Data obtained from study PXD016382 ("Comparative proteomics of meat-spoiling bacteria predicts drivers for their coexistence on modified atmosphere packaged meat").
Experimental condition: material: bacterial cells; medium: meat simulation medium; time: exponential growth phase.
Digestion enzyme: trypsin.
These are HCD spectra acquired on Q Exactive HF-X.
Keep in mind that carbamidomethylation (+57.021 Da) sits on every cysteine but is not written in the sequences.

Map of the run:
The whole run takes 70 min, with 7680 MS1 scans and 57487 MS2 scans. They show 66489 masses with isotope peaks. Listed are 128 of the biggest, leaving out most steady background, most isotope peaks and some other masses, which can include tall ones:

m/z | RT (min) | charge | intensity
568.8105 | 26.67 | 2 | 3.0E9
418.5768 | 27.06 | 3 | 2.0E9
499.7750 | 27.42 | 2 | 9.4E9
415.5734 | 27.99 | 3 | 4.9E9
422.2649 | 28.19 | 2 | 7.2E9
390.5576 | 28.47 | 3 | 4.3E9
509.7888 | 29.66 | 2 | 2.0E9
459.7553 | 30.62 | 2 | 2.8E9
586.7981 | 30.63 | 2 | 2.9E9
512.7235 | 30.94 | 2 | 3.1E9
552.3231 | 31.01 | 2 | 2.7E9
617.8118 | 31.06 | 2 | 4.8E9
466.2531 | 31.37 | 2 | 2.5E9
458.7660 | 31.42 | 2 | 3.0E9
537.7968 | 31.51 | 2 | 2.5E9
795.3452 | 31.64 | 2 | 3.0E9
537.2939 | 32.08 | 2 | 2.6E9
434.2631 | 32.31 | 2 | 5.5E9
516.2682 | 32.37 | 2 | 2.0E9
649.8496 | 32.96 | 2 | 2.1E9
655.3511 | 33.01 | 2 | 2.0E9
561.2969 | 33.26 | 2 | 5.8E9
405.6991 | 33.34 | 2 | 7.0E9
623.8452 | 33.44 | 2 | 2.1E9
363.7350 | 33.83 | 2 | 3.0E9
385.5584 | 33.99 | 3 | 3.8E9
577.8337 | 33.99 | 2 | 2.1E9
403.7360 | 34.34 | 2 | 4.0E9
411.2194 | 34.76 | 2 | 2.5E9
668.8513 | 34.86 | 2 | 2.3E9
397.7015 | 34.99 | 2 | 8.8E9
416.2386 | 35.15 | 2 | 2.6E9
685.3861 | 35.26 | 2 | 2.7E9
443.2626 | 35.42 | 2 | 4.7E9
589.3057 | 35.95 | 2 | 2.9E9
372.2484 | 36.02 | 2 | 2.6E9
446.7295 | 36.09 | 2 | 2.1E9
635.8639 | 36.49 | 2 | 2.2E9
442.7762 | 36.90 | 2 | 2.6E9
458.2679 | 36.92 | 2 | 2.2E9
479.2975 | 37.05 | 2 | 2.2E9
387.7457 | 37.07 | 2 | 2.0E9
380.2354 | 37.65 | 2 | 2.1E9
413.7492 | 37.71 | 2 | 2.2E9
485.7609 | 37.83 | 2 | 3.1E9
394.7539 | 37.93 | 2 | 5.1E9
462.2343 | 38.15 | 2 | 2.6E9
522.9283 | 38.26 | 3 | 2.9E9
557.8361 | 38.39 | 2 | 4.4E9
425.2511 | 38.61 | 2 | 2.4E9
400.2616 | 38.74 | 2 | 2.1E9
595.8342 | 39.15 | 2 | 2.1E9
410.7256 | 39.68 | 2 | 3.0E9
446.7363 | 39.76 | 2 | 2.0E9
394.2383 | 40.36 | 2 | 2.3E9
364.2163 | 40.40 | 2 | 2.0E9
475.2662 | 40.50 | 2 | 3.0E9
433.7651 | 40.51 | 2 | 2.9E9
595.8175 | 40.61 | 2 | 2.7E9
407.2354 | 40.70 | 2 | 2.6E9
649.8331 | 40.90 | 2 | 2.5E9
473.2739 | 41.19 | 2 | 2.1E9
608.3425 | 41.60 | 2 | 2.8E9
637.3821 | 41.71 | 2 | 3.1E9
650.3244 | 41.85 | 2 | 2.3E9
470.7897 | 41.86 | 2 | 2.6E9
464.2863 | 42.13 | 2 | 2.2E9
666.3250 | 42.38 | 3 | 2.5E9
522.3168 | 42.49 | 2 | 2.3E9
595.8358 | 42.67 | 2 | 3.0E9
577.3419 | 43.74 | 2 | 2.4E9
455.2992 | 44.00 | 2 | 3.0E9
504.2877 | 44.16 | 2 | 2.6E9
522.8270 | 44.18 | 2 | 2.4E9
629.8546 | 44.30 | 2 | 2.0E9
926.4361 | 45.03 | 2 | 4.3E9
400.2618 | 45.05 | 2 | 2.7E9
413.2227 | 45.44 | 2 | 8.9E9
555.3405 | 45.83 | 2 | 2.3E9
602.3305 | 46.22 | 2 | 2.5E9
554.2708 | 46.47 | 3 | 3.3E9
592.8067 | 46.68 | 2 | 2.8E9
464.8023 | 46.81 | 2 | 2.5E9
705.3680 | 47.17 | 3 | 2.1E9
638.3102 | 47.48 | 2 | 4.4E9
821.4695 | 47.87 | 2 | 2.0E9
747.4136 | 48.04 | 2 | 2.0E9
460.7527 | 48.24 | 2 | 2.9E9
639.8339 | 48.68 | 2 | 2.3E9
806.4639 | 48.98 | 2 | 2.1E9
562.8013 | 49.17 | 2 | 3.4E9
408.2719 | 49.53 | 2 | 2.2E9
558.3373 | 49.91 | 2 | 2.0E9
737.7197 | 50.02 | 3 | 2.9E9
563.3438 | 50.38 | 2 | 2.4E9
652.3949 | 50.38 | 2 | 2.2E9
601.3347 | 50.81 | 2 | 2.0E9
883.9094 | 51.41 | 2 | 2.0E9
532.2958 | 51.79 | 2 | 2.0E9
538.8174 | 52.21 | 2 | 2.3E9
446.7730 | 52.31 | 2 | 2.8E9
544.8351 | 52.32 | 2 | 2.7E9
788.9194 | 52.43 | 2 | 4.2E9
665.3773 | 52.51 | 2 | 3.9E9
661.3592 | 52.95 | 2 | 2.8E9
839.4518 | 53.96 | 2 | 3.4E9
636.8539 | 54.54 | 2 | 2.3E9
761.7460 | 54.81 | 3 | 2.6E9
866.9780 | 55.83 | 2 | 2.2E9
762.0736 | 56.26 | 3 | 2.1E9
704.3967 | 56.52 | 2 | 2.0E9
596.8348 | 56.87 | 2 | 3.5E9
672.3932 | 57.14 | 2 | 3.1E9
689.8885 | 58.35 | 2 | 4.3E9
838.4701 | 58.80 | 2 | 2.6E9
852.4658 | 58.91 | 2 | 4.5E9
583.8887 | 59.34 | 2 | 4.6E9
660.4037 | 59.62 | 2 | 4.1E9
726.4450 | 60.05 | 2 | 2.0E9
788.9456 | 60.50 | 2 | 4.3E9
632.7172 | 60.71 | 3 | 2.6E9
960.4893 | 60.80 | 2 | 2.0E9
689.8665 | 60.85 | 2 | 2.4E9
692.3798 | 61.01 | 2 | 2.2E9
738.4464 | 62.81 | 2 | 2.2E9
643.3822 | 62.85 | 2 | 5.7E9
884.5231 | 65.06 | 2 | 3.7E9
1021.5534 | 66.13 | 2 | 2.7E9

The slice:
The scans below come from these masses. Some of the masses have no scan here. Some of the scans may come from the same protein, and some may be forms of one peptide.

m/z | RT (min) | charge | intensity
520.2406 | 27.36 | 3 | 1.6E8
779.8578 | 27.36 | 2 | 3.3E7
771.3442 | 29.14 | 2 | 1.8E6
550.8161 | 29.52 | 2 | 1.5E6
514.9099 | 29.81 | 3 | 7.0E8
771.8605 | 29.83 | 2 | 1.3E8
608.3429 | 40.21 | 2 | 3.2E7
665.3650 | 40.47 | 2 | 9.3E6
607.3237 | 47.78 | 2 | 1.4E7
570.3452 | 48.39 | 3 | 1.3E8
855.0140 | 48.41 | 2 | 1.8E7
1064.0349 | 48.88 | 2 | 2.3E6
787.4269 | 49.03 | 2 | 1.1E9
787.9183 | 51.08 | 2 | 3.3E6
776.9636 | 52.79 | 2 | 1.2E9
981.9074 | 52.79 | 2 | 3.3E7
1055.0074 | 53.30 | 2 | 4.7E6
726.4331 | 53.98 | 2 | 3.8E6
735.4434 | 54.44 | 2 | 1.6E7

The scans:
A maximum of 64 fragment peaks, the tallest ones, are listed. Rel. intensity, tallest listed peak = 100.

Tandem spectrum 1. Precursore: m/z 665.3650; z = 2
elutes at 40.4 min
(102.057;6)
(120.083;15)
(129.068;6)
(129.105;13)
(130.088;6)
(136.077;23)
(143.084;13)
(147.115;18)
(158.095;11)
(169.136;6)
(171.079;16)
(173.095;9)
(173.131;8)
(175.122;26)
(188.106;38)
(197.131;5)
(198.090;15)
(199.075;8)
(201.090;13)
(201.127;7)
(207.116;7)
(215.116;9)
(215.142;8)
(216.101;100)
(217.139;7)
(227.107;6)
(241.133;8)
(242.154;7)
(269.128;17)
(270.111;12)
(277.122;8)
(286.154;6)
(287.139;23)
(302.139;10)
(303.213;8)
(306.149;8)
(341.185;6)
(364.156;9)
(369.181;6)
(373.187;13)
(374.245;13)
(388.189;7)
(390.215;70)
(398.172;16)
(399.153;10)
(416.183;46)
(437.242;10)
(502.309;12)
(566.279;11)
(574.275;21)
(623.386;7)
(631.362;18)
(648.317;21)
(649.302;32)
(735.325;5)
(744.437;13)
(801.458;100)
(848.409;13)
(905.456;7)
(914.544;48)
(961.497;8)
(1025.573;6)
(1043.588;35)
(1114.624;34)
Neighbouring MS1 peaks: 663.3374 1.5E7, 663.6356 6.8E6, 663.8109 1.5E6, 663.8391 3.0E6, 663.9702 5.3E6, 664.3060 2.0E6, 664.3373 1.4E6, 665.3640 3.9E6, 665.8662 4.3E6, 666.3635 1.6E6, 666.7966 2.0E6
Best hit: NTAEIGLEQAGVK 99%
Interpreted peaks:
(102.057;6) <Imm-E>
(120.083;15) <unknown>
(129.068;6) <AG internal>
(129.105;13) <y1-H2O>
(130.088;6) <y1-NH3>
(136.077;23) <unknown>
(143.084;13) <unknown>
(147.115;18) <y1>
(158.095;11) <unknown>
(169.136;6) <unknown>
(171.079;16) <unknown>
(173.095;9) <TA internal>
(173.131;8) <unknown>
(175.122;26) <unknown>
(188.106;38) <a2>
(197.131;5) <unknown>
(198.090;15) <b2-H2O>
(199.075;8) <b2-NH3>
(201.090;13) <AE internal>
(201.127;7) <unknown>
(207.116;7) <unknown>
(215.116;9) <unknown>
(215.142;8) <unknown>
(216.101;100) <b2>
(217.139;7) <unknown>
(227.107;6) <unknown>
(241.133;8) <unknown>
(242.154;7) <unknown>
(269.128;17) <b3-H2O>
(270.111;12) <b3-NH3>
(277.122;8) <unknown>
(286.154;6) <unknown>
(287.139;23) <b3>
(302.139;10) <TAE internal>
(303.213;8) <unknown>
(306.149;8) <unknown>
(341.185;6) <unknown>
(364.156;9) <unknown>
(369.181;6) <unknown>
(373.187;13) <unknown>
(374.245;13) <y4>
(388.189;7) <a4>
(390.215;70) <unknown>
(398.172;16) <b4-H2O>
(399.153;10) <b4-NH3>
(416.183;46) <b4>
(437.242;10) <unknown>
(502.309;12) <y5>
(566.279;11) <unknown>
(574.275;21) <unknown>
(623.386;7) <unknown>
(631.362;18) <unknown>
(648.317;21) <unknown>
(649.302;32) <unknown>
(735.325;5) <unknown>
(744.437;13) <y7>
(801.458;100) <y8>
(848.409;13) <unknown>
(905.456;7) <unknown>
(914.544;48) <y9>
(961.497;8) <unknown>
(1025.573;6) <y10-H2O>
(1043.588;35) <y10>
(1114.624;34) <y11>

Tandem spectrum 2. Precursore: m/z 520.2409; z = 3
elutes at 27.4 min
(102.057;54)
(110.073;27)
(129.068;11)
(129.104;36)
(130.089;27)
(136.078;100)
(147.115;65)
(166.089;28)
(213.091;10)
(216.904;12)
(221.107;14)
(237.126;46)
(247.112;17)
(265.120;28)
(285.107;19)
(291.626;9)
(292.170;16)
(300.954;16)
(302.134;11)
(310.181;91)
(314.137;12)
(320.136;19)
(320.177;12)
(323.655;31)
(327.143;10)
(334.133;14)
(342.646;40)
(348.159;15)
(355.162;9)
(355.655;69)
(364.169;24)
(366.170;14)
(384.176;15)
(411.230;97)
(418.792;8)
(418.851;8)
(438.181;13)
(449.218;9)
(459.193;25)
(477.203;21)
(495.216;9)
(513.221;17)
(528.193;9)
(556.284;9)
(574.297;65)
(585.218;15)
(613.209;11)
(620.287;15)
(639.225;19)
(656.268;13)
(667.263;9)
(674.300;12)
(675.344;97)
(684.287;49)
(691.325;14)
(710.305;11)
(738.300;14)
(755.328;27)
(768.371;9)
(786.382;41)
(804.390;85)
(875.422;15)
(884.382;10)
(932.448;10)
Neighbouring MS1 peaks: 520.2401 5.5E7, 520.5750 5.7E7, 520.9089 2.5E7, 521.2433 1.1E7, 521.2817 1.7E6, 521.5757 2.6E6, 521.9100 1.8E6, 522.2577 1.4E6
Best hit: VM(ox)HENGAETYTYK 99%
Interpreted peaks:
(102.057;54) <Imm-E>
(110.073;27) <Imm-H>
(129.068;11) <GA internal>
(129.104;36) <y1-H2O>
(130.089;27) <y1-NH3>
(136.078;100) <Imm-Y>
(147.115;65) <y1>
(166.089;28) <unknown>
(213.091;10) <unknown>
(216.904;12) <unknown>
(221.107;14) <unknown>
(237.126;46) <TY-CO internal>
(247.112;17) <b2>
(265.120;28) <TY internal>
(285.107;19) <M(ox)H internal>
(291.626;9) <unknown>
(292.170;16) <y2-H2O>
(300.954;16) <unknown>
(302.134;11) <unknown>
(310.181;91) <y2>
(314.137;12) <b5++>
(320.136;19) <unknown>
(320.177;12) <b3-CH4SO>
(323.655;31) <unknown>
(327.143;10) <unknown>
(334.133;14) <b6-NH3++>
(342.646;40) <b6++>
(348.159;15) <unknown>
(355.162;9) <unknown>
(355.655;69) <unknown>
(364.169;24) <unknown>
(366.170;14) <b3-H2O>
(384.176;15) <b3>
(411.230;97) <y3>
(418.792;8) <unknown>
(418.851;8) <unknown>
(438.181;13) <HENG internal>
(449.218;9) <b4-CH4SO>
(459.193;25) <unknown>
(477.203;21) <unknown>
(495.216;9) <b4-H2O>
(513.221;17) <b4>
(528.193;9) <M(ox)HEN internal>
(556.284;9) <y4-H2O>
(574.297;65) <y4>
(585.218;15) <unknown>
(613.209;11) <unknown>
(620.287;15) <b6-CH4SO>
(639.225;19) <unknown>
(656.268;13) <unknown>
(667.263;9) <b6-NH3>
(674.300;12) <unknown>
(675.344;97) <y5>
(684.287;49) <b6>
(691.325;14) <b7-CH4SO>
(710.305;11) <unknown>
(738.300;14) <b7-NH3>
(755.328;27) <b7>
(768.371;9) <unknown>
(786.382;41) <y6-H2O>
(804.390;85) <y6>
(875.422;15) <y7>
(884.382;10) <unknown>
(932.448;10) <y8>

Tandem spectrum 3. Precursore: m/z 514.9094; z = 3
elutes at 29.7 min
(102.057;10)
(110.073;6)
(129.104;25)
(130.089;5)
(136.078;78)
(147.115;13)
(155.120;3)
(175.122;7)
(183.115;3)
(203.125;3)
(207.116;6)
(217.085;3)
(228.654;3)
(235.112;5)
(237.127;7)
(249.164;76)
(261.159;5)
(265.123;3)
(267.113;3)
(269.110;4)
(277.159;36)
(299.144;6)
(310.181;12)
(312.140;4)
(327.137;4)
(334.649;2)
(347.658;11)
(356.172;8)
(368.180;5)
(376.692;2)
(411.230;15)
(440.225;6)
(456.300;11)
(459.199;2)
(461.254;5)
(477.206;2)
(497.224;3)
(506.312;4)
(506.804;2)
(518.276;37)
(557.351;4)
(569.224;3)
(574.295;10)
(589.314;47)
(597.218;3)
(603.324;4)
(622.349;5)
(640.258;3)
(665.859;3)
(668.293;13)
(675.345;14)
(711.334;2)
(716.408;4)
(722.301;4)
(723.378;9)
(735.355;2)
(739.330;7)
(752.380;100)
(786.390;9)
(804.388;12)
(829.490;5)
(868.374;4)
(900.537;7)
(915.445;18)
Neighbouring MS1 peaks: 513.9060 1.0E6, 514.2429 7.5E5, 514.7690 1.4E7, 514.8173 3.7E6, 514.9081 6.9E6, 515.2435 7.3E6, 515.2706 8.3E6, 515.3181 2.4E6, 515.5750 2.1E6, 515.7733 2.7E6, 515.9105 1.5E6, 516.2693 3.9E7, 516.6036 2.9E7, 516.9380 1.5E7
Compared with scan 2, the neutral mass is about 15.99 Da lighter. Recurring here: scan 2's y1, y2, y3, y4, y5 and y6. Shifted by that mass, divided by the ion's charge: scan 2's b3 to 368.18, b4 to 497.22, b6 to 668.29, b6++ to 334.65, b7 to 739.33.
Best hit: VMHENGAETYTYK 99%
Interpreted peaks:
(102.057;10) <Imm-E>
(110.073;6) <Imm-H>
(129.104;25) <y1-H2O>
(130.089;5) <y1-NH3>
(136.078;78) <Imm-Y>
(147.115;13) <y1>
(155.120;3) <unknown>
(175.122;7) <unknown>
(183.115;3) <unknown>
(203.125;3) <a2>
(207.116;6) <unknown>
(217.085;3) <unknown>
(228.654;3) <unknown>
(235.112;5) <unknown>
(237.127;7) <unknown>
(249.164;76) <unknown>
(261.159;5) <unknown>
(265.123;3) <unknown>
(267.113;3) <unknown>
(269.110;4) <unknown>
(277.159;36) <unknown>
(299.144;6) <unknown>
(310.181;12) <y2>
(312.140;4) <unknown>
(327.137;4) <unknown>
(334.649;2) <b6++>
(347.658;11) <unknown>
(356.172;8) <unknown>
(368.180;5) <b3>
(376.692;2) <unknown>
(411.230;15) <y3>
(440.225;6) <unknown>
(456.300;11) <unknown>
(459.199;2) <unknown>
(461.254;5) <unknown>
(477.206;2) <unknown>
(497.224;3) <b4>
(506.312;4) <unknown>
(506.804;2) <unknown>
(518.276;37) <unknown>
(557.351;4) <unknown>
(569.224;3) <unknown>
(574.295;10) <y4>
(589.314;47) <unknown>
(597.218;3) <unknown>
(603.324;4) <unknown>
(622.349;5) <unknown>
(640.258;3) <unknown>
(665.859;3) <unknown>
(668.293;13) <b6>
(675.345;14) <y5>
(711.334;2) <a7>
(716.408;4) <unknown>
(722.301;4) <b7-NH3>
(723.378;9) <unknown>
(735.355;2) <unknown>
(739.330;7) <b7>
(752.380;100) <unknown>
(786.390;9) <unknown>
(804.388;12) <y6>
(829.490;5) <unknown>
(868.374;4) <b8>
(900.537;7) <unknown>
(915.445;18) <unknown>

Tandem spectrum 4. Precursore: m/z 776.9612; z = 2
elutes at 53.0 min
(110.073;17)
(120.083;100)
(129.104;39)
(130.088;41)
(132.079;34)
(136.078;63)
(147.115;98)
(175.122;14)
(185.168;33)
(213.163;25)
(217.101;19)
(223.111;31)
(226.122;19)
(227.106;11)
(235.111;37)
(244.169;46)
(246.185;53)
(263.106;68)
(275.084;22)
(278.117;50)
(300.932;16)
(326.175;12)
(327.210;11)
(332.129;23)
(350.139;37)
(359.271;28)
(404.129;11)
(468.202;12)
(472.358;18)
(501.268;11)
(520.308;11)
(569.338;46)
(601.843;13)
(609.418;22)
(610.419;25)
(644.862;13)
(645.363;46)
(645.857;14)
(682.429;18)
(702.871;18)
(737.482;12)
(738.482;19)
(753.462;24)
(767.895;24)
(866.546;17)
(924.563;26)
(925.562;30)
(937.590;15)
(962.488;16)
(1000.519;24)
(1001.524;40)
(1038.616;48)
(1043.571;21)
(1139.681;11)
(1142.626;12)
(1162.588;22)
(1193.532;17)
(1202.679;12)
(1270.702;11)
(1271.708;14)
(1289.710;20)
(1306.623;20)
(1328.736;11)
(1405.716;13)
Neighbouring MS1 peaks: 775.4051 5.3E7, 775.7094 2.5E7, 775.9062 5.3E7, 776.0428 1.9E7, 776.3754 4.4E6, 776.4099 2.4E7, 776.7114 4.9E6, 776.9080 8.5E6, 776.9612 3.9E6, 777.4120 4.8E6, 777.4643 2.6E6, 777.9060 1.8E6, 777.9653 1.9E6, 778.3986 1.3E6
Best hit: VLNSTTALALPEVPK 99%
Interpreted peaks:
(110.073;17) <unknown>
(120.083;100) <unknown>
(129.104;39) <y1-H2O>
(130.088;41) <y1-NH3>
(132.079;34) <unknown>
(136.078;63) <unknown>
(147.115;98) <y1>
(175.122;14) <unknown>
(185.168;33) <a2>
(213.163;25) <b2>
(217.101;19) <unknown>
(223.111;31) <unknown>
(226.122;19) <unknown>
(227.106;11) <unknown>
(235.111;37) <unknown>
(244.169;46) <y2>
(246.185;53) <unknown>
(263.106;68) <unknown>
(275.084;22) <unknown>
(278.117;50) <unknown>
(300.932;16) <unknown>
(326.175;12) <PEV internal>
(327.210;11) <b3>
(332.129;23) <unknown>
(350.139;37) <unknown>
(359.271;28) <unknown>
(404.129;11) <unknown>
(468.202;12) <unknown>
(472.358;18) <unknown>
(501.268;11) <unknown>
(520.308;11) <unknown>
(569.338;46) <y5>
(601.843;13) <unknown>
(609.418;22) <unknown>
(610.419;25) <unknown>
(644.862;13) <unknown>
(645.363;46) <unknown>
(645.857;14) <unknown>
(682.429;18) <y6>
(702.871;18) <unknown>
(737.482;12) <unknown>
(738.482;19) <unknown>
(753.462;24) <y7>
(767.895;24) <unknown>
(866.546;17) <y8>
(924.563;26) <unknown>
(925.562;30) <unknown>
(937.590;15) <y9>
(962.488;16) <unknown>
(1000.519;24) <unknown>
(1001.524;40) <unknown>
(1038.616;48) <unknown>
(1043.571;21) <unknown>
(1139.681;11) <y11>
(1142.626;12) <unknown>
(1162.588;22) <unknown>
(1193.532;17) <unknown>
(1202.679;12) <unknown>
(1270.702;11) <unknown>
(1271.708;14) <unknown>
(1289.710;20) <unknown>
(1306.623;20) <unknown>
(1328.736;11) <unknown>
(1405.716;13) <unknown>
Likely also present: FDSYNWQHLLVK (2+, m/z 775.41): y2 246.19, b2 263.11, b3 350.14, y3 359.27, y4 472.36, y5 609.42, y6 737.48

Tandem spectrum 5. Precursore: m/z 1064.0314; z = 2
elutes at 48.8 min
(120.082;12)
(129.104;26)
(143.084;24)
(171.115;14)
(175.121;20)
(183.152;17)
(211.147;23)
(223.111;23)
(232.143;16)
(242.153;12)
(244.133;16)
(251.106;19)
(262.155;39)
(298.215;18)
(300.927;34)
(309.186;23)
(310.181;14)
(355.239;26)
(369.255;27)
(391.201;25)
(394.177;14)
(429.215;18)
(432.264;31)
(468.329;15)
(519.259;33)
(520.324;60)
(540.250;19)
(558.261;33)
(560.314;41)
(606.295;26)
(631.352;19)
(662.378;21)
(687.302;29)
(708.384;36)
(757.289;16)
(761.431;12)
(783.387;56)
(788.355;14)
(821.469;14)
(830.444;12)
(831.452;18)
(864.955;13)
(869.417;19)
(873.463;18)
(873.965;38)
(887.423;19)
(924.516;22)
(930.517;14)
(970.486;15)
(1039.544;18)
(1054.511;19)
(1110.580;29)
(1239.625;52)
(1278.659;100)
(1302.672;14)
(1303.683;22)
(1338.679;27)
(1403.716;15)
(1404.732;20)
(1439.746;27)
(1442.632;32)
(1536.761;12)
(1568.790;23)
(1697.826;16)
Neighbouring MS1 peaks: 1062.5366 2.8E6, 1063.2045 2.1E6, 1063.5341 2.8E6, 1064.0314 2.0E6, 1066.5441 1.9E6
Best hit: ANDKEETVEADYVMVTVGR with an M+1 precursor 99%
Interpreted peaks:
(120.082;12) <unknown>
(129.104;26) <unknown>
(143.084;24) <unknown>
(171.115;14) <unknown>
(175.121;20) <y1>
(183.152;17) <unknown>
(211.147;23) <unknown>
(223.111;23) <unknown>
(232.143;16) <y2>
(242.153;12) <unknown>
(244.133;16) <unknown>
(251.106;19) <unknown>
(262.155;39) <unknown>
(298.215;18) <unknown>
(300.927;34) <unknown>
(309.186;23) <unknown>
(310.181;14) <unknown>
(355.239;26) <unknown>
(369.255;27) <unknown>
(391.201;25) <unknown>
(394.177;14) <unknown>
(429.215;18) <b4>
(432.264;31) <y4>
(468.329;15) <unknown>
(519.259;33) <unknown>
(520.324;60) <unknown>
(540.250;19) <b5-H2O>
(558.261;33) <b5>
(560.314;41) <unknown>
(606.295;26) <unknown>
(631.352;19) <unknown>
(662.378;21) <y6>
(687.302;29) <b6>
(708.384;36) <unknown>
(757.289;16) <unknown>
(761.431;12) <unknown>
(783.387;56) <unknown>
(788.355;14) <b7>
(821.469;14) <unknown>
(830.444;12) <unknown>
(831.452;18) <unknown>
(864.955;13) <unknown>
(869.417;19) <b8-H2O>
(873.463;18) <unknown>
(873.965;38) <unknown>
(887.423;19) <b8>
(924.516;22) <y8>
(930.517;14) <unknown>
(970.486;15) <unknown>
(1039.544;18) <y9>
(1054.511;19) <precursor-H2O++>
(1110.580;29) <y10>
(1239.625;52) <y11>
(1278.659;100) <unknown>
(1302.672;14) <unknown>
(1303.683;22) <unknown>
(1338.679;27) <y12>
(1403.716;15) <unknown>
(1404.732;20) <unknown>
(1439.746;27) <y13>
(1442.632;32) <unknown>
(1536.761;12) <unknown>
(1568.790;23) <y14>
(1697.826;16) <y15>

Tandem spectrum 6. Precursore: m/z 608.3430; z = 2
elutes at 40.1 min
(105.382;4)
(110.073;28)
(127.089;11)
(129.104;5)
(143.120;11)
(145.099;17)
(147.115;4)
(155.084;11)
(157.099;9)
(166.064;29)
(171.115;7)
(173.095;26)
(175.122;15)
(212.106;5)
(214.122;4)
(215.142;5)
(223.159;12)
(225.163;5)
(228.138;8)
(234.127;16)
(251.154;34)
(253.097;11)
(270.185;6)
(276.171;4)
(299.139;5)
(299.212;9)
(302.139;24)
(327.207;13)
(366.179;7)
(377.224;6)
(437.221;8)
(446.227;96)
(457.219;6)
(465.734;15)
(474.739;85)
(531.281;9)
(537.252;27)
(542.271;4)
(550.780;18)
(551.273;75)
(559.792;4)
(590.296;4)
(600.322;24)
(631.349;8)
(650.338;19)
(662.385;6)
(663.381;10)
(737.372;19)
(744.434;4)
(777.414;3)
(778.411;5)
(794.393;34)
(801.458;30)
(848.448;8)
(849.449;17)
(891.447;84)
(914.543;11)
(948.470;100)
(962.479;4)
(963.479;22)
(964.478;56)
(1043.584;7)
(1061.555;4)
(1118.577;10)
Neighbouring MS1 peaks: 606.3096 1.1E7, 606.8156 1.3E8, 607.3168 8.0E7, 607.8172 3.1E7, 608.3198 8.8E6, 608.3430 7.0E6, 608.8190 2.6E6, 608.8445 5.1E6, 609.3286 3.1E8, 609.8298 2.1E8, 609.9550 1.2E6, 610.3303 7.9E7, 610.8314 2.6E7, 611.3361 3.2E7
Against scan 1, the neutral mass is about 114.04 Da lighter. Recurring here: scan 1's y1, y7, y8, y9 and y10. Shifted by that mass: that scan's b3 to 173.10 (b2 here), b4 to 302.14 (b3 here).
Best hit: TAEIGLEQAGVK 90%
Interpreted peaks:
(105.382;4) <unknown>
(110.073;28) <unknown>
(127.089;11) <unknown>
(129.104;5) <y1-H2O>
(143.120;11) <unknown>
(145.099;17) <a2>
(147.115;4) <y1>
(155.084;11) <b2-H2O>
(157.099;9) <unknown>
(166.064;29) <unknown>
(171.115;7) <unknown>
(173.095;26) <b2>
(175.122;15) <unknown>
(212.106;5) <unknown>
(214.122;4) <unknown>
(215.142;5) <unknown>
(223.159;12) <unknown>
(225.163;5) <unknown>
(228.138;8) <unknown>
(234.127;16) <unknown>
(251.154;34) <unknown>
(253.097;11) <unknown>
(270.185;6) <unknown>
(276.171;4) <unknown>
(299.139;5) <unknown>
(299.212;9) <unknown>
(302.139;24) <b3>
(327.207;13) <unknown>
(366.179;7) <unknown>
(377.224;6) <unknown>
(437.221;8) <unknown>
(446.227;96) <unknown>
(457.219;6) <unknown>
(465.734;15) <unknown>
(474.739;85) <unknown>
(531.281;9) <unknown>
(537.252;27) <unknown>
(542.271;4) <unknown>
(550.780;18) <unknown>
(551.273;75) <unknown>
(559.792;4) <unknown>
(590.296;4) <unknown>
(600.322;24) <unknown>
(631.349;8) <y6>
(650.338;19) <unknown>
(662.385;6) <unknown>
(663.381;10) <unknown>
(737.372;19) <unknown>
(744.434;4) <y7>
(777.414;3) <unknown>
(778.411;5) <unknown>
(794.393;34) <unknown>
(801.458;30) <y8>
(848.448;8) <unknown>
(849.449;17) <unknown>
(891.447;84) <unknown>
(914.543;11) <y9>
(948.470;100) <unknown>
(962.479;4) <unknown>
(963.479;22) <unknown>
(964.478;56) <unknown>
(1043.584;7) <y10>
(1061.555;4) <unknown>
(1118.577;10) <unknown>

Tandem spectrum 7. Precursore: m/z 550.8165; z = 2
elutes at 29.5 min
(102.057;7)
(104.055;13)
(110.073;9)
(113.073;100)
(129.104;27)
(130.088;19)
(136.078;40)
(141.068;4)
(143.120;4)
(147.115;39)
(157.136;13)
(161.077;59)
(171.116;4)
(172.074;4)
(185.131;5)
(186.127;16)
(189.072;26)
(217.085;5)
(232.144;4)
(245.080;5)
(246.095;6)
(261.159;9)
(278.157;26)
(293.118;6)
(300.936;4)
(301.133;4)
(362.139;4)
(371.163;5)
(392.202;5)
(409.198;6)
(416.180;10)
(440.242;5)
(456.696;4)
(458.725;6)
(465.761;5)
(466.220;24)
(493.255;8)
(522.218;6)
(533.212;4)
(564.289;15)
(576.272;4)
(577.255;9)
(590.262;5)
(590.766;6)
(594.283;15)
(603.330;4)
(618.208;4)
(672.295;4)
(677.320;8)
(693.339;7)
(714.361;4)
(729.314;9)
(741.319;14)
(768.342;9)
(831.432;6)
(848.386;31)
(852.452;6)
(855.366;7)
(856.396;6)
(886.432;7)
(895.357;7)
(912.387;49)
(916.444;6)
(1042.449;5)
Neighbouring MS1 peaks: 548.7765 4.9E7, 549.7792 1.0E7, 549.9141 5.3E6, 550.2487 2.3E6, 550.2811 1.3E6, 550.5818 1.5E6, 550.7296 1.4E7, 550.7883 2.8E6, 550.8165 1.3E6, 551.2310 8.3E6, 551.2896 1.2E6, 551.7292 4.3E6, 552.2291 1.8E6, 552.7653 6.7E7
Best hit: GLVEVDKQGR 65%
Interpreted peaks:
(102.057;7) <Imm-E>
(104.055;13) <unknown>
(110.073;9) <unknown>
(113.073;100) <unknown>
(129.104;27) <unknown>
(130.088;19) <unknown>
(136.078;40) <unknown>
(141.068;4) <unknown>
(143.120;4) <a2>
(147.115;39) <unknown>
(157.136;13) <unknown>
(161.077;59) <unknown>
(171.116;4) <b2>
(172.074;4) <unknown>
(185.131;5) <unknown>
(186.127;16) <unknown>
(189.072;26) <unknown>
(217.085;5) <unknown>
(232.144;4) <y2>
(245.080;5) <unknown>
(246.095;6) <unknown>
(261.159;9) <unknown>
(278.157;26) <unknown>
(293.118;6) <unknown>
(300.936;4) <unknown>
(301.133;4) <unknown>
(362.139;4) <unknown>
(371.163;5) <unknown>
(392.202;5) <unknown>
(409.198;6) <unknown>
(416.180;10) <unknown>
(440.242;5) <unknown>
(456.696;4) <unknown>
(458.725;6) <unknown>
(465.761;5) <y8++>
(466.220;24) <unknown>
(493.255;8) <unknown>
(522.218;6) <unknown>
(533.212;4) <unknown>
(564.289;15) <unknown>
(576.272;4) <unknown>
(577.255;9) <unknown>
(590.262;5) <unknown>
(590.766;6) <unknown>
(594.283;15) <unknown>
(603.330;4) <y5>
(618.208;4) <unknown>
(672.295;4) <unknown>
(677.320;8) <unknown>
(693.339;7) <unknown>
(714.361;4) <unknown>
(729.314;9) <unknown>
(741.319;14) <unknown>
(768.342;9) <unknown>
(831.432;6) <unknown>
(848.386;31) <unknown>
(852.452;6) <b8-NH3>
(855.366;7) <unknown>
(856.396;6) <unknown>
(886.432;7) <unknown>
(895.357;7) <unknown>
(912.387;49) <unknown>
(916.444;6) <unknown>
(1042.449;5) <unknown>

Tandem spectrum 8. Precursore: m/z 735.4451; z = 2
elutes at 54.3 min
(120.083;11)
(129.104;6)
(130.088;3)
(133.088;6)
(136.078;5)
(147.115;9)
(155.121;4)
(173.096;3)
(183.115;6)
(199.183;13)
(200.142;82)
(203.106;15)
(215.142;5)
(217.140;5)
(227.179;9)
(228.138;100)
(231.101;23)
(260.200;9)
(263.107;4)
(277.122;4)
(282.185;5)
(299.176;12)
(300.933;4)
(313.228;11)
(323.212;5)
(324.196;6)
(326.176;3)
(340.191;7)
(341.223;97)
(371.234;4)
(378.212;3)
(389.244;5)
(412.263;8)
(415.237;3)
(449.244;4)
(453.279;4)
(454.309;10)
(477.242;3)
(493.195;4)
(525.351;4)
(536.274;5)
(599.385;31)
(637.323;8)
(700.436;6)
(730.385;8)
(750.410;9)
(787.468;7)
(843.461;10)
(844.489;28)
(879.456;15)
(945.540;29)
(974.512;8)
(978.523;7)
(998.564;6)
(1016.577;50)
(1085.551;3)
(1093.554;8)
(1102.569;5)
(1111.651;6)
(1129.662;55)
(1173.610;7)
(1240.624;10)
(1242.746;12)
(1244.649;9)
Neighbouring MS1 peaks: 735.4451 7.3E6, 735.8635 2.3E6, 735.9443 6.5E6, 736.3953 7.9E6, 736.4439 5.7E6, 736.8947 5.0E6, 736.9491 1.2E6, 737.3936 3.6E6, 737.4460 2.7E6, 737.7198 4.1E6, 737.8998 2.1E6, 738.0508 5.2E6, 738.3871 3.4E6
Best hit: NLIIATGSTPIEIK 99%
Interpreted peaks:
(120.083;11) <unknown>
(129.104;6) <y1-H2O>
(130.088;3) <y1-NH3>
(133.088;6) <unknown>
(136.078;5) <unknown>
(147.115;9) <y1>
(155.121;4) <unknown>
(173.096;3) <AT internal>
(183.115;6) <unknown>
(199.183;13) <LI-CO internal>
(200.142;82) <a2>
(203.106;15) <unknown>
(215.142;5) <unknown>
(217.140;5) <unknown>
(227.179;9) <LI internal>
(228.138;100) <b2>
(231.101;23) <unknown>
(260.200;9) <y2>
(263.107;4) <unknown>
(277.122;4) <unknown>
(282.185;5) <unknown>
(299.176;12) <unknown>
(300.933;4) <unknown>
(313.228;11) <a3>
(323.212;5) <b3-H2O>
(324.196;6) <b3-NH3>
(326.176;3) <unknown>
(340.191;7) <PIE internal>
(341.223;97) <b3>
(371.234;4) <y3-H2O>
(378.212;3) <unknown>
(389.244;5) <y3>
(412.263;8) <unknown>
(415.237;3) <unknown>
(449.244;4) <unknown>
(453.279;4) <PIEI internal>
(454.309;10) <b4>
(477.242;3) <unknown>
(493.195;4) <unknown>
(525.351;4) <b5>
(536.274;5) <unknown>
(599.385;31) <y5>
(637.323;8) <unknown>
(700.436;6) <y6>
(730.385;8) <unknown>
(750.410;9) <unknown>
(787.468;7) <y7>
(843.461;10) <unknown>
(844.489;28) <y8>
(879.456;15) <unknown>
(945.540;29) <y9>
(974.512;8) <unknown>
(978.523;7) <unknown>
(998.564;6) <y10-H2O>
(1016.577;50) <y10>
(1085.551;3) <unknown>
(1093.554;8) <unknown>
(1102.569;5) <unknown>
(1111.651;6) <y11-H2O>
(1129.662;55) <y11>
(1173.610;7) <unknown>
(1240.624;10) <unknown>
(1242.746;12) <y12>
(1244.649;9) <unknown>
Likely also present: NIAAQMLSDINGPK (2+, m/z 736.39): b3 299.18, y4 415.24, y7 730.39, y9 974.51, y10 1102.57, y11 1173.61, y12 1244.65

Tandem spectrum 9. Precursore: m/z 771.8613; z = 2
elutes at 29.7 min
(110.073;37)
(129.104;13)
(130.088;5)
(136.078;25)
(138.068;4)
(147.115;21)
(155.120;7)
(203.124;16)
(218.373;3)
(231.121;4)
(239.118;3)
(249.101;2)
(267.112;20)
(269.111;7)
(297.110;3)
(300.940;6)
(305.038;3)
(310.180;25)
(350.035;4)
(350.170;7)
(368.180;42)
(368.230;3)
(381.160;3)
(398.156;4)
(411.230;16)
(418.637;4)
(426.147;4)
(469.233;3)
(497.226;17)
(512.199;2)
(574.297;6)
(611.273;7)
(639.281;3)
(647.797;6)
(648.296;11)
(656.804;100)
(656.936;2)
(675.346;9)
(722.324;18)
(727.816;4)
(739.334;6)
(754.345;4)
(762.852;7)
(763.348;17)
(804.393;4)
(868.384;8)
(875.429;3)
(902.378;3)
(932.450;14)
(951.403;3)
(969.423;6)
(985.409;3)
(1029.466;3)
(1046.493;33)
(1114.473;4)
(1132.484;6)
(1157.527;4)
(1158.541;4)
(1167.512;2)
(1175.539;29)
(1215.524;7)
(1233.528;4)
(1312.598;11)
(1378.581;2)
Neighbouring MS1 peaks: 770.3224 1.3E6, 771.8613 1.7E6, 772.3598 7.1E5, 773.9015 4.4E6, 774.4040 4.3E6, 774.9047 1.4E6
Same neutral mass as scan 3, at another charge and at about the same time. Recurring here: that scan's b4, b7, y1, y2, y3, y4, y5 and y6.
Best hit: VMHENGAETYTYK 99%
Interpreted peaks:
(110.073;37) <Imm-H>
(129.104;13) <y1-H2O>
(130.088;5) <y1-NH3>
(136.078;25) <Imm-Y>
(138.068;4) <unknown>
(147.115;21) <y1>
(155.120;7) <unknown>
(203.124;16) <a2>
(218.373;3) <unknown>
(231.121;4) <b2>
(239.118;3) <HE-CO internal>
(249.101;2) <HE-H2O internal>
(267.112;20) <HE internal>
(269.111;7) <MH internal>
(297.110;3) <unknown>
(300.940;6) <unknown>
(305.038;3) <unknown>
(310.180;25) <y2>
(350.035;4) <unknown>
(350.170;7) <b3-H2O>
(368.180;42) <b3>
(368.230;3) <unknown>
(381.160;3) <HEN internal>
(398.156;4) <MHE internal>
(411.230;16) <y3>
(418.637;4) <unknown>
(426.147;4) <unknown>
(469.233;3) <a4>
(497.226;17) <b4>
(512.199;2) <MHEN internal>
(574.297;6) <y4>
(611.273;7) <b5>
(639.281;3) <unknown>
(647.797;6) <y11-H2O++>
(648.296;11) <y11-NH3++>
(656.804;100) <y11++>
(656.936;2) <unknown>
(675.346;9) <y5>
(722.324;18) <y12++>
(727.816;4) <unknown>
(739.334;6) <b7>
(754.345;4) <unknown>
(762.852;7) <precursor-H2O++>
(763.348;17) <precursor-NH3++>
(804.393;4) <y6>
(868.384;8) <unknown>
(875.429;3) <y7>
(902.378;3) <unknown>
(932.450;14) <y8>
(951.403;3) <unknown>
(969.423;6) <b9>
(985.409;3) <unknown>
(1029.466;3) <y9-NH3>
(1046.493;33) <y9>
(1114.473;4) <b10-H2O>
(1132.484;6) <b10>
(1157.527;4) <y10-H2O>
(1158.541;4) <unknown>
(1167.512;2) <unknown>
(1175.539;29) <y10>
(1215.524;7) <b11-H2O>
(1233.528;4) <b11>
(1312.598;11) <y11>
(1378.581;2) <unknown>

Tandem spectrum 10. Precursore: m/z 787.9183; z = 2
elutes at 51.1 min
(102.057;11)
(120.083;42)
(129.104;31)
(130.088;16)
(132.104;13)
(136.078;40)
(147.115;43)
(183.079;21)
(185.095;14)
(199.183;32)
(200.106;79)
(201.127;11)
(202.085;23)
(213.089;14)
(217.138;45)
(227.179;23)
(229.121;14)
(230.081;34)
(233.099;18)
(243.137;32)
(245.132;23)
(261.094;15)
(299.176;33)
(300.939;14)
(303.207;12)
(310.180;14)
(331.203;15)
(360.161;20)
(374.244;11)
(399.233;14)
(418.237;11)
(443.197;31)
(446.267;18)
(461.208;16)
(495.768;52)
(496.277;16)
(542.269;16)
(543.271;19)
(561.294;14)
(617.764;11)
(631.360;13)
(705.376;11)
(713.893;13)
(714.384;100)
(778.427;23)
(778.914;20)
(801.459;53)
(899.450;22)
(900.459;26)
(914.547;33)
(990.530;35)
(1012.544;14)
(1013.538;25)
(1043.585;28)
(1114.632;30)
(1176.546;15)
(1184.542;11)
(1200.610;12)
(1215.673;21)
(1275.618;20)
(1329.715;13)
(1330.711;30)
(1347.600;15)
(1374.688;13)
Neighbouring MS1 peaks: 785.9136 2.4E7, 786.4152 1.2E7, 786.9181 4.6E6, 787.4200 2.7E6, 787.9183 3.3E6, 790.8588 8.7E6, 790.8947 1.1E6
Against scan 1, this peptide measures about 245.11 Da heavier. Shared peaks include scan 1's y1, y4, y8, y9, y10 and y11. Moved by the same mass: that scan's b2 to 461.21 (b4 here).
Best hit: FPN(deam)TAEIGLEQAGVK 99%
Interpreted peaks:
(102.057;11) <Imm-E>
(120.083;42) <Imm-F>
(129.104;31) <y1-H2O>
(130.088;16) <y1-NH3>
(132.104;13) <unknown>
(136.078;40) <unknown>
(147.115;43) <y1>
(183.079;21) <unknown>
(185.095;14) <unknown>
(199.183;32) <unknown>
(200.106;79) <unknown>
(201.127;11) <unknown>
(202.085;23) <unknown>
(213.089;14) <unknown>
(217.138;45) <a2>
(227.179;23) <unknown>
(229.121;14) <unknown>
(230.081;34) <unknown>
(233.099;18) <unknown>
(243.137;32) <unknown>
(245.132;23) <b2>
(261.094;15) <unknown>
(299.176;33) <unknown>
(300.939;14) <unknown>
(303.207;12) <y3>
(310.180;14) <unknown>
(331.203;15) <unknown>
(360.161;20) <b3>
(374.244;11) <y4>
(399.233;14) <unknown>
(418.237;11) <unknown>
(443.197;31) <b4-H2O>
(446.267;18) <unknown>
(461.208;16) <b4>
(495.768;52) <unknown>
(496.277;16) <unknown>
(542.269;16) <unknown>
(543.271;19) <unknown>
(561.294;14) <unknown>
(617.764;11) <unknown>
(631.360;13) <y6>
(705.376;11) <y14-H2O++>
(713.893;13) <unknown>
(714.384;100) <y14++>
(778.427;23) <unknown>
(778.914;20) <precursor-H2O++>
(801.459;53) <y8>
(899.450;22) <unknown>
(900.459;26) <unknown>
(914.547;33) <y9>
(990.530;35) <unknown>
(1012.544;14) <unknown>
(1013.538;25) <unknown>
(1043.585;28) <y10>
(1114.632;30) <y11>
(1176.546;15) <unknown>
(1184.542;11) <unknown>
(1200.610;12) <unknown>
(1215.673;21) <y12>
(1275.618;20) <unknown>
(1329.715;13) <unknown>
(1330.711;30) <y13>
(1347.600;15) <unknown>
(1374.688;13) <unknown>

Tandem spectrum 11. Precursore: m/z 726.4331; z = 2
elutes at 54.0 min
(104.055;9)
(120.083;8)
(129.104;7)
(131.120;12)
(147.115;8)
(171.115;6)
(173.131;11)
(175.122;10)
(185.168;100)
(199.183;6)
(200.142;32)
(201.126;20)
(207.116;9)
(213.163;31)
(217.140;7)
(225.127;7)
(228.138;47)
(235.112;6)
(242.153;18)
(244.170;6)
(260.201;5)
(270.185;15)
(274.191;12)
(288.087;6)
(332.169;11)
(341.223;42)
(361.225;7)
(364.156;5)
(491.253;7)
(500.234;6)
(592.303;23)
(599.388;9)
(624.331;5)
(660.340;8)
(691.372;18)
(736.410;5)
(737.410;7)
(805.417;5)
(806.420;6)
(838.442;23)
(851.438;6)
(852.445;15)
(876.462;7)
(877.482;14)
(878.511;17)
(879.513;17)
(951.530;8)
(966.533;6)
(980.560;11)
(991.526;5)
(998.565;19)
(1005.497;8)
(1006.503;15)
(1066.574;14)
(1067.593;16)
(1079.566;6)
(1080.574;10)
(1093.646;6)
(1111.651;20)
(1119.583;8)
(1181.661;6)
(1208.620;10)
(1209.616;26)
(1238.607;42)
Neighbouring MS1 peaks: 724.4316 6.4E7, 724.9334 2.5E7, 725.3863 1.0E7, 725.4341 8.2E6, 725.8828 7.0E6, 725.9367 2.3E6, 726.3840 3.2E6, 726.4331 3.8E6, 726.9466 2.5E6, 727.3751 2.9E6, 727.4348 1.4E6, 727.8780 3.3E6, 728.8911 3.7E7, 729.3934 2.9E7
Best hit: NLIIATGST(-h2o)PIEIK 15% / NLIIAT(-h2o)GSTPIEIK 15% / NLIIATGS(-h2o)TPIEIK 10%
The doubt is over which residue is modified.
Interpreted peaks (first sequence):
(104.055;9) <unknown>
(120.083;8) <unknown>
(129.104;7) <y1-H2O>
(131.120;12) <unknown>
(147.115;8) <y1>
(171.115;6) <unknown>
(173.131;11) <unknown>
(175.122;10) <unknown>
(185.168;100) <unknown>
(199.183;6) <unknown>
(200.142;32) <a2>
(201.126;20) <unknown>
(207.116;9) <unknown>
(213.163;31) <unknown>
(217.140;7) <unknown>
(225.127;7) <unknown>
(228.138;47) <b2>
(235.112;6) <unknown>
(242.153;18) <unknown>
(244.170;6) <unknown>
(260.201;5) <y2>
(270.185;15) <unknown>
(274.191;12) <unknown>
(288.087;6) <unknown>
(332.169;11) <unknown>
(341.223;42) <b3>
(361.225;7) <unknown>
(364.156;5) <unknown>
(491.253;7) <unknown>
(500.234;6) <unknown>
(592.303;23) <unknown>
(599.388;9) <y5>
(624.331;5) <unknown>
(660.340;8) <unknown>
(691.372;18) <unknown>
(736.410;5) <unknown>
(737.410;7) <unknown>
(805.417;5) <unknown>
(806.420;6) <unknown>
(838.442;23) <unknown>
(851.438;6) <unknown>
(852.445;15) <unknown>
(876.462;7) <unknown>
(877.482;14) <unknown>
(878.511;17) <unknown>
(879.513;17) <unknown>
(951.530;8) <unknown>
(966.533;6) <unknown>
(980.560;11) <y10-H2O>
(991.526;5) <unknown>
(998.565;19) <y10>
(1005.497;8) <unknown>
(1006.503;15) <unknown>
(1066.574;14) <unknown>
(1067.593;16) <unknown>
(1079.566;6) <unknown>
(1080.574;10) <unknown>
(1093.646;6) <y11-H2O>
(1111.651;20) <y11>
(1119.583;8) <unknown>
(1181.661;6) <unknown>
(1208.620;10) <unknown>
(1209.616;26) <unknown>
(1238.607;42) <unknown>

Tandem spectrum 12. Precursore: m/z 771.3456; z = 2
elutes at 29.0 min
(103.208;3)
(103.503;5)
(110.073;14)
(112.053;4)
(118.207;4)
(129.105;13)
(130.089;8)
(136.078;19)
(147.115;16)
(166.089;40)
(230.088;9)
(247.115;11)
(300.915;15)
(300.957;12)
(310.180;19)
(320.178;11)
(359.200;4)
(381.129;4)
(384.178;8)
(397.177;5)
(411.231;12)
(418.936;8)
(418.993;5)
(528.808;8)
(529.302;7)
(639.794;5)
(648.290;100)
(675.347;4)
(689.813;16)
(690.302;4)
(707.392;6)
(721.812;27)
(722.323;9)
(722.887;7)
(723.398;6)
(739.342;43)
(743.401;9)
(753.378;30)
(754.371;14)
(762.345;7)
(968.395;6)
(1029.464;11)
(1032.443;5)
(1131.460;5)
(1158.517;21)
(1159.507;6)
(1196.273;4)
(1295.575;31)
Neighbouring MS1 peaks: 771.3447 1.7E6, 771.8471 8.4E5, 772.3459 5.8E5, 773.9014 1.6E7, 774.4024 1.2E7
Against scan 2, the neutral mass is about 17.02 Da lighter. Shared peaks include that scan's b2, b3, y1, y2, y3 and y5.
Best hit: VM(ox)HEN(-nh3)GAETYTYK 70%
Interpreted peaks:
(103.208;3) <unknown>
(103.503;5) <unknown>
(110.073;14) <Imm-H>
(112.053;4) <unknown>
(118.207;4) <unknown>
(129.105;13) <y1-H2O>
(130.089;8) <y1-NH3>
(136.078;19) <Imm-Y>
(147.115;16) <y1>
(166.089;40) <unknown>
(230.088;9) <unknown>
(247.115;11) <b2>
(300.915;15) <unknown>
(300.957;12) <unknown>
(310.180;19) <y2>
(320.178;11) <b3-CH4SO>
(359.200;4) <unknown>
(381.129;4) <unknown>
(384.178;8) <b3>
(397.177;5) <unknown>
(411.231;12) <y3>
(418.936;8) <unknown>
(418.993;5) <unknown>
(528.808;8) <unknown>
(529.302;7) <unknown>
(639.794;5) <unknown>
(648.290;100) <y11++>
(675.347;4) <y5>
(689.813;16) <y12-CH4SO++>
(690.302;4) <unknown>
(707.392;6) <unknown>
(721.812;27) <y12++>
(722.323;9) <unknown>
(722.887;7) <unknown>
(723.398;6) <unknown>
(739.342;43) <precursor-CH4SO++>
(743.401;9) <unknown>
(753.378;30) <unknown>
(754.371;14) <unknown>
(762.345;7) <precursor-H2O++>
(968.395;6) <b9>
(1029.464;11) <y9>
(1032.443;5) <unknown>
(1131.460;5) <b10>
(1158.517;21) <y10>
(1159.507;6) <unknown>
(1196.273;4) <unknown>
(1295.575;31) <y11>

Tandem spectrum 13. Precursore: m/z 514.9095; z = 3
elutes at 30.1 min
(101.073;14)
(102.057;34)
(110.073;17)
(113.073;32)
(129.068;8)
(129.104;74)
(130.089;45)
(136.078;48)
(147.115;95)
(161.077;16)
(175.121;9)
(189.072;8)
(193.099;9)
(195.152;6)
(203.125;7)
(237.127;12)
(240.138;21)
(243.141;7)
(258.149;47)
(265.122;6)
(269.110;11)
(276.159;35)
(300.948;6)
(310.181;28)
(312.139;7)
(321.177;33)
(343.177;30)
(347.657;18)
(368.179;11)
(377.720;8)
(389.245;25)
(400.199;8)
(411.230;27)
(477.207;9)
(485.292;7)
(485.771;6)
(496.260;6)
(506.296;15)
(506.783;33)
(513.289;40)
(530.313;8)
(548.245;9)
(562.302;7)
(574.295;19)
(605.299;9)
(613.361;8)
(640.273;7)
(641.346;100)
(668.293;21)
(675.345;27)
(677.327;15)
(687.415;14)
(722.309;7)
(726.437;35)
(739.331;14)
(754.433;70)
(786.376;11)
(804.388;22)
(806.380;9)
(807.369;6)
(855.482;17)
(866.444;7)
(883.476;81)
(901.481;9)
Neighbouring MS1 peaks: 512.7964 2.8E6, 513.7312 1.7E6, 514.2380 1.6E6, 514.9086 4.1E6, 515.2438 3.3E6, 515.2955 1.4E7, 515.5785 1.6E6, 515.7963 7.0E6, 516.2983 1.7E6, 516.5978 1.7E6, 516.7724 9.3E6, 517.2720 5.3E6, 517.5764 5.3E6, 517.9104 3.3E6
Same precursor as scan 3 and at about the same time. The peaks in common include that scan's b6, b7, y1, y2, y3, y4, y5 and y6.
Best hit: VMHENGAETYTYK 99%
Interpreted peaks:
(101.073;14) <unknown>
(102.057;34) <Imm-E>
(110.073;17) <Imm-H>
(113.073;32) <unknown>
(129.068;8) <unknown>
(129.104;74) <y1-H2O>
(130.089;45) <y1-NH3>
(136.078;48) <Imm-Y>
(147.115;95) <y1>
(161.077;16) <unknown>
(175.121;9) <unknown>
(189.072;8) <unknown>
(193.099;9) <unknown>
(195.152;6) <unknown>
(203.125;7) <a2>
(237.127;12) <unknown>
(240.138;21) <unknown>
(243.141;7) <unknown>
(258.149;47) <unknown>
(265.122;6) <unknown>
(269.110;11) <unknown>
(276.159;35) <unknown>
(300.948;6) <unknown>
(310.181;28) <y2>
(312.139;7) <unknown>
(321.177;33) <unknown>
(343.177;30) <unknown>
(347.657;18) <unknown>
(368.179;11) <b3>
(377.720;8) <unknown>
(389.245;25) <unknown>
(400.199;8) <unknown>
(411.230;27) <y3>
(477.207;9) <unknown>
(485.292;7) <unknown>
(485.771;6) <unknown>
(496.260;6) <unknown>
(506.296;15) <unknown>
(506.783;33) <unknown>
(513.289;40) <unknown>
(530.313;8) <unknown>
(548.245;9) <unknown>
(562.302;7) <unknown>
(574.295;19) <y4>
(605.299;9) <unknown>
(613.361;8) <unknown>
(640.273;7) <unknown>
(641.346;100) <unknown>
(668.293;21) <b6>
(675.345;27) <y5>
(677.327;15) <unknown>
(687.415;14) <unknown>
(722.309;7) <b7-NH3>
(726.437;35) <unknown>
(739.331;14) <b7>
(754.433;70) <unknown>
(786.376;11) <y6-H2O>
(804.388;22) <y6>
(806.380;9) <unknown>
(807.369;6) <unknown>
(855.482;17) <unknown>
(866.444;7) <unknown>
(883.476;81) <unknown>
(901.481;9) <unknown>

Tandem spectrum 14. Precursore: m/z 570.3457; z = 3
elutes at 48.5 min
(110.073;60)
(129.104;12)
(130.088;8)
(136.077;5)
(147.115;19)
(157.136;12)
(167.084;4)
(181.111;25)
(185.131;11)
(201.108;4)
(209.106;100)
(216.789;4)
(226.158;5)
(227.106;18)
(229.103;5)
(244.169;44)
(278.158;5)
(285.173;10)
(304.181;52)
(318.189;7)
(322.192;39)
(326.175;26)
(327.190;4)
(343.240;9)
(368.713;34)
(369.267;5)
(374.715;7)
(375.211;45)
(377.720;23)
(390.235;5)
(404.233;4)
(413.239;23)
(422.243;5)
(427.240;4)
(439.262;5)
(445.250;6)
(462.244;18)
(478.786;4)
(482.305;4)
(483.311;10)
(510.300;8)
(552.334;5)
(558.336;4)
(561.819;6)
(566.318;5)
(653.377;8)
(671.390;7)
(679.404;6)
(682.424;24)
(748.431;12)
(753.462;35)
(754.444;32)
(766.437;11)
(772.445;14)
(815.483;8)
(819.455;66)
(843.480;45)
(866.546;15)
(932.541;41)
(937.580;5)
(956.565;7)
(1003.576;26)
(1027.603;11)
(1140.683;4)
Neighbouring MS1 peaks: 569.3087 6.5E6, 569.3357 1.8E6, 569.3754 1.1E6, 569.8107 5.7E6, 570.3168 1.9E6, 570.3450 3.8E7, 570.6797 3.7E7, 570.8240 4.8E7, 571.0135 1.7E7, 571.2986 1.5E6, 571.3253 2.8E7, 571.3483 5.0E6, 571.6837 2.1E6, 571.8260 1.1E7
Relative to scan 4, the neutral mass is about 156.11 Da heavier. Recurring here: that scan's y1, y2, y6, y7, y8 and y9. Shifted by that mass: that scan's b2 to 369.27 (b3 here), b3 to 483.31 (b4 here).
Best hit: RVLNSTTALALPEVPK 99%
Interpreted peaks:
(110.073;60) <unknown>
(129.104;12) <y1-H2O>
(130.088;8) <y1-NH3>
(136.077;5) <unknown>
(147.115;19) <y1>
(157.136;12) <unknown>
(167.084;4) <unknown>
(181.111;25) <unknown>
(185.131;11) <unknown>
(201.108;4) <unknown>
(209.106;100) <unknown>
(216.789;4) <unknown>
(226.158;5) <y2-H2O>
(227.106;18) <unknown>
(229.103;5) <unknown>
(244.169;44) <y2>
(278.158;5) <unknown>
(285.173;10) <y5++>
(304.181;52) <unknown>
(318.189;7) <unknown>
(322.192;39) <unknown>
(326.175;26) <PEV internal>
(327.190;4) <b6-H2O++>
(343.240;9) <y3>
(368.713;34) <unknown>
(369.267;5) <b3>
(374.715;7) <unknown>
(375.211;45) <unknown>
(377.720;23) <b7-H2O++>
(390.235;5) <unknown>
(404.233;4) <unknown>
(413.239;23) <b8-H2O++>
(422.243;5) <b8++>
(427.240;4) <unknown>
(439.262;5) <LPEV internal>
(445.250;6) <unknown>
(462.244;18) <unknown>
(478.786;4) <b9++>
(482.305;4) <unknown>
(483.311;10) <b4>
(510.300;8) <unknown>
(552.334;5) <b5-H2O>
(558.336;4) <unknown>
(561.819;6) <unknown>
(566.318;5) <unknown>
(653.377;8) <b6-H2O>
(671.390;7) <b6>
(679.404;6) <unknown>
(682.424;24) <y6>
(748.431;12) <unknown>
(753.462;35) <y7>
(754.444;32) <unknown>
(766.437;11) <unknown>
(772.445;14) <b7>
(815.483;8) <a8>
(819.455;66) <unknown>
(843.480;45) <b8>
(866.546;15) <y8>
(932.541;41) <unknown>
(937.580;5) <y9>
(956.565;7) <b9>
(1003.576;26) <unknown>
(1027.603;11) <b10>
(1140.683;4) <b11>
Likely also present: HALPFLSPMK (2+, m/z 570.82): b2 209.11, y2 278.16, b3 322.19, y3 375.21, y4 462.24, b5 566.32, b6 679.40, b7 766.44, y7 819.46, y8 932.54, y9 1003.58

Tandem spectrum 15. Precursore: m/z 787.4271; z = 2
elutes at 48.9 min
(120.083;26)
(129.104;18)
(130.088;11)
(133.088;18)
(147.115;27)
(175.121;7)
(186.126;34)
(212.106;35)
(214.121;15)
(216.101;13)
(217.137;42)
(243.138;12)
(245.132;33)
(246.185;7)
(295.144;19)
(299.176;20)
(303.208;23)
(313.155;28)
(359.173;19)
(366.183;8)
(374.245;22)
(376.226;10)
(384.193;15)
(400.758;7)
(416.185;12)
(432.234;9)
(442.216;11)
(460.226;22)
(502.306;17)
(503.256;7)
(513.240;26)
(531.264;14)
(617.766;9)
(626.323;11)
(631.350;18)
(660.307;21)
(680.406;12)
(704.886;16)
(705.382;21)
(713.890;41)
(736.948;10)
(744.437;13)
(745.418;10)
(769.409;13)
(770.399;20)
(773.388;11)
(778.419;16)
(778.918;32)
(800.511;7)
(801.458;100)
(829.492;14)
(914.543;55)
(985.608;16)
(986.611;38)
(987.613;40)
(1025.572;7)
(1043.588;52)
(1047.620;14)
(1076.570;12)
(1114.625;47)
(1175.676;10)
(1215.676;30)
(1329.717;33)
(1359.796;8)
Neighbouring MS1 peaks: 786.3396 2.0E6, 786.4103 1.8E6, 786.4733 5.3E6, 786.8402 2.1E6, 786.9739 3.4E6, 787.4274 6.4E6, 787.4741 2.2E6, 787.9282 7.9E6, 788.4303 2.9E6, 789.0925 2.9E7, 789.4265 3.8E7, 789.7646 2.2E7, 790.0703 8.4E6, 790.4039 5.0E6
Compared with scan 10, the neutral mass is about 0.98 Da lighter. The peaks in common include that scan's y3, y4, y6, y8, y9, y10, y11 and y12. Moved by the same mass, divided by the ion's charge: that scan's b3 to 359.17, b4 to 460.23, y13 to 1329.72, y14++ to 713.89.
Best hit: FPNTAEIGLEQAGVK 99%
Interpreted peaks:
(120.083;26) <Imm-F>
(129.104;18) <y1-H2O>
(130.088;11) <y1-NH3>
(133.088;18) <unknown>
(147.115;27) <y1>
(175.121;7) <unknown>
(186.126;34) <unknown>
(212.106;35) <PN internal>
(214.121;15) <unknown>
(216.101;13) <NT internal>
(217.137;42) <a2>
(243.138;12) <EI internal>
(245.132;33) <b2>
(246.185;7) <y2>
(295.144;19) <PNT-H2O internal>
(299.176;20) <unknown>
(303.208;23) <y3>
(313.155;28) <PNT internal>
(359.173;19) <b3>
(366.183;8) <unknown>
(374.245;22) <y4>
(376.226;10) <unknown>
(384.193;15) <PNTA internal>
(400.758;7) <unknown>
(416.185;12) <NTAE internal>
(432.234;9) <a4>
(442.216;11) <b4-H2O>
(460.226;22) <b4>
(502.306;17) <y5>
(503.256;7) <unknown>
(513.240;26) <PNTAE internal>
(531.264;14) <b5>
(617.766;9) <unknown>
(626.323;11) <PNTAEI internal>
(631.350;18) <y6>
(660.307;21) <b6>
(680.406;12) <unknown>
(704.886;16) <y14-H2O++>
(705.382;21) <y14-NH3++>
(713.890;41) <y14++>
(736.948;10) <unknown>
(744.437;13) <y7>
(745.418;10) <unknown>
(769.409;13) <unknown>
(770.399;20) <unknown>
(773.388;11) <b7>
(778.419;16) <precursor-H2O++>
(778.918;32) <precursor-NH3++>
(800.511;7) <unknown>
(801.458;100) <y8>
(829.492;14) <unknown>
(914.543;55) <y9>
(985.608;16) <unknown>
(986.611;38) <unknown>
(987.613;40) <unknown>
(1025.572;7) <y10-H2O>
(1043.588;52) <y10>
(1047.620;14) <unknown>
(1076.570;12) <unknown>
(1114.625;47) <y11>
(1175.676;10) <unknown>
(1215.676;30) <y12>
(1329.717;33) <y13>
(1359.796;8) <unknown>

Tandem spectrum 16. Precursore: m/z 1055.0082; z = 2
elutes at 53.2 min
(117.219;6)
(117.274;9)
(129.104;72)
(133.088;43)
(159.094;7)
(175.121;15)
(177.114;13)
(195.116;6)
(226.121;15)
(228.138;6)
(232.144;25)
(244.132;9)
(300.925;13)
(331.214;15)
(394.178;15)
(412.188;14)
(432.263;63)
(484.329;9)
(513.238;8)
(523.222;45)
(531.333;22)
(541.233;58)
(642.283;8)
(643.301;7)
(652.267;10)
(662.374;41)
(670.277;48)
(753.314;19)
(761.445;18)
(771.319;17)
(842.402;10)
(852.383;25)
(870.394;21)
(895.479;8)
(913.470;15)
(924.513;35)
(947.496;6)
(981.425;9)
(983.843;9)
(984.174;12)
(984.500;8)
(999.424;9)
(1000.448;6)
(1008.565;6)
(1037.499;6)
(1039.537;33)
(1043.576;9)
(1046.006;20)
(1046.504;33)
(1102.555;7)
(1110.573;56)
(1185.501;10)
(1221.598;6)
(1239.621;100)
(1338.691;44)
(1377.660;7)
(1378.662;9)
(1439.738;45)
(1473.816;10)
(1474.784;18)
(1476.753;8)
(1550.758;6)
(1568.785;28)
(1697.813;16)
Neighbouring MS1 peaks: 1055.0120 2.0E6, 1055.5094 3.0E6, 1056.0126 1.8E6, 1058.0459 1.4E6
Best hit: AN(-nh3)DKEETVEADYVMVTVGR 70%
Interpreted peaks:
(117.219;6) <unknown>
(117.274;9) <unknown>
(129.104;72) <unknown>
(133.088;43) <unknown>
(159.094;7) <unknown>
(175.121;15) <y1>
(177.114;13) <unknown>
(195.116;6) <unknown>
(226.121;15) <unknown>
(228.138;6) <unknown>
(232.144;25) <y2>
(244.132;9) <DK internal>
(300.925;13) <unknown>
(331.214;15) <y3>
(394.178;15) <b4-H2O>
(412.188;14) <b4>
(432.263;63) <y4>
(484.329;9) <unknown>
(513.238;8) <a5>
(523.222;45) <b5-H2O>
(531.333;22) <y5>
(541.233;58) <b5>
(642.283;8) <a6>
(643.301;7) <unknown>
(652.267;10) <b6-H2O>
(662.374;41) <y6>
(670.277;48) <b6>
(753.314;19) <b7-H2O>
(761.445;18) <y7>
(771.319;17) <b7>
(842.402;10) <a8>
(852.383;25) <b8-H2O>
(870.394;21) <b8>
(895.479;8) <unknown>
(913.470;15) <y16++>
(924.513;35) <y8>
(947.496;6) <unknown>
(981.425;9) <b9-H2O>
(983.843;9) <unknown>
(984.174;12) <unknown>
(984.500;8) <unknown>
(999.424;9) <unknown>
(1000.448;6) <unknown>
(1008.565;6) <unknown>
(1037.499;6) <unknown>
(1039.537;33) <y9>
(1043.576;9) <unknown>
(1046.006;20) <precursor-H2O++>
(1046.504;33) <precursor-NH3++>
(1102.555;7) <unknown>
(1110.573;56) <y10>
(1185.501;10) <b11>
(1221.598;6) <y11-H2O>
(1239.621;100) <y11>
(1338.691;44) <y12>
(1377.660;7) <unknown>
(1378.662;9) <unknown>
(1439.738;45) <y13>
(1473.816;10) <unknown>
(1474.784;18) <unknown>
(1476.753;8) <unknown>
(1550.758;6) <unknown>
(1568.785;28) <y14>
(1697.813;16) <y15>

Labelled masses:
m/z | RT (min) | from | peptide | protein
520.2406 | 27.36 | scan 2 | VM(ox)HENGAETYTYK | lpdA
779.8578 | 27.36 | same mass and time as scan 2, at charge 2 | VM(ox)HENGAETYTYK | lpdA
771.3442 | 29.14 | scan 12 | VM(ox)HEN(-nh3)GAETYTYK (uncertain) | lpdA, if the peptide is right
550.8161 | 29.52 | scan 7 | GLVEVDKQGR (uncertain) | lpdA, if the peptide is right
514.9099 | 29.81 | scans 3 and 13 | VMHENGAETYTYK | lpdA
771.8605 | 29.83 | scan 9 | VMHENGAETYTYK | lpdA
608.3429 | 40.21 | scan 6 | TAEIGLEQAGVK | lpdA
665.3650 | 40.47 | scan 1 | NTAEIGLEQAGVK | lpdA
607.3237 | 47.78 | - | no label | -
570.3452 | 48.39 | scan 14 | RVLNSTTALALPEVPK | lpdA
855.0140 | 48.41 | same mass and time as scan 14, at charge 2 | RVLNSTTALALPEVPK | lpdA
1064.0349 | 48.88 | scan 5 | ANDKEETVEADYVMVTVGR with an M+1 precursor | lpdA
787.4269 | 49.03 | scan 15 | FPNTAEIGLEQAGVK | lpdA
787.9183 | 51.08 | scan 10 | FPN(deam)TAEIGLEQAGVK | lpdA
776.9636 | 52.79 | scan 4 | VLNSTTALALPEVPK | lpdA
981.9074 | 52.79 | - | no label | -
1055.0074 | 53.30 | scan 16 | AN(-nh3)DKEETVEADYVMVTVGR (uncertain) | lpdA, if the peptide is right
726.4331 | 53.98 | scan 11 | NLIIATGST(-h2o)PIEIK (only a guess) | lpdA, if the peptide is right
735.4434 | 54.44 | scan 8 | NLIIATGSTPIEIK | lpdA

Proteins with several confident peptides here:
- Scans 1, 2, 3, 4, 5, 6, 8, 9, 10, 13, 14 and 15: 8 peptides of Dihydrolipoyl dehydrogenase (lpdA, A0A1D2LH46). These scans cover residues 129-155, 162-177 and 256-289 of its 467 residues. Scans 7, 11, 12 and 16 may belong here too.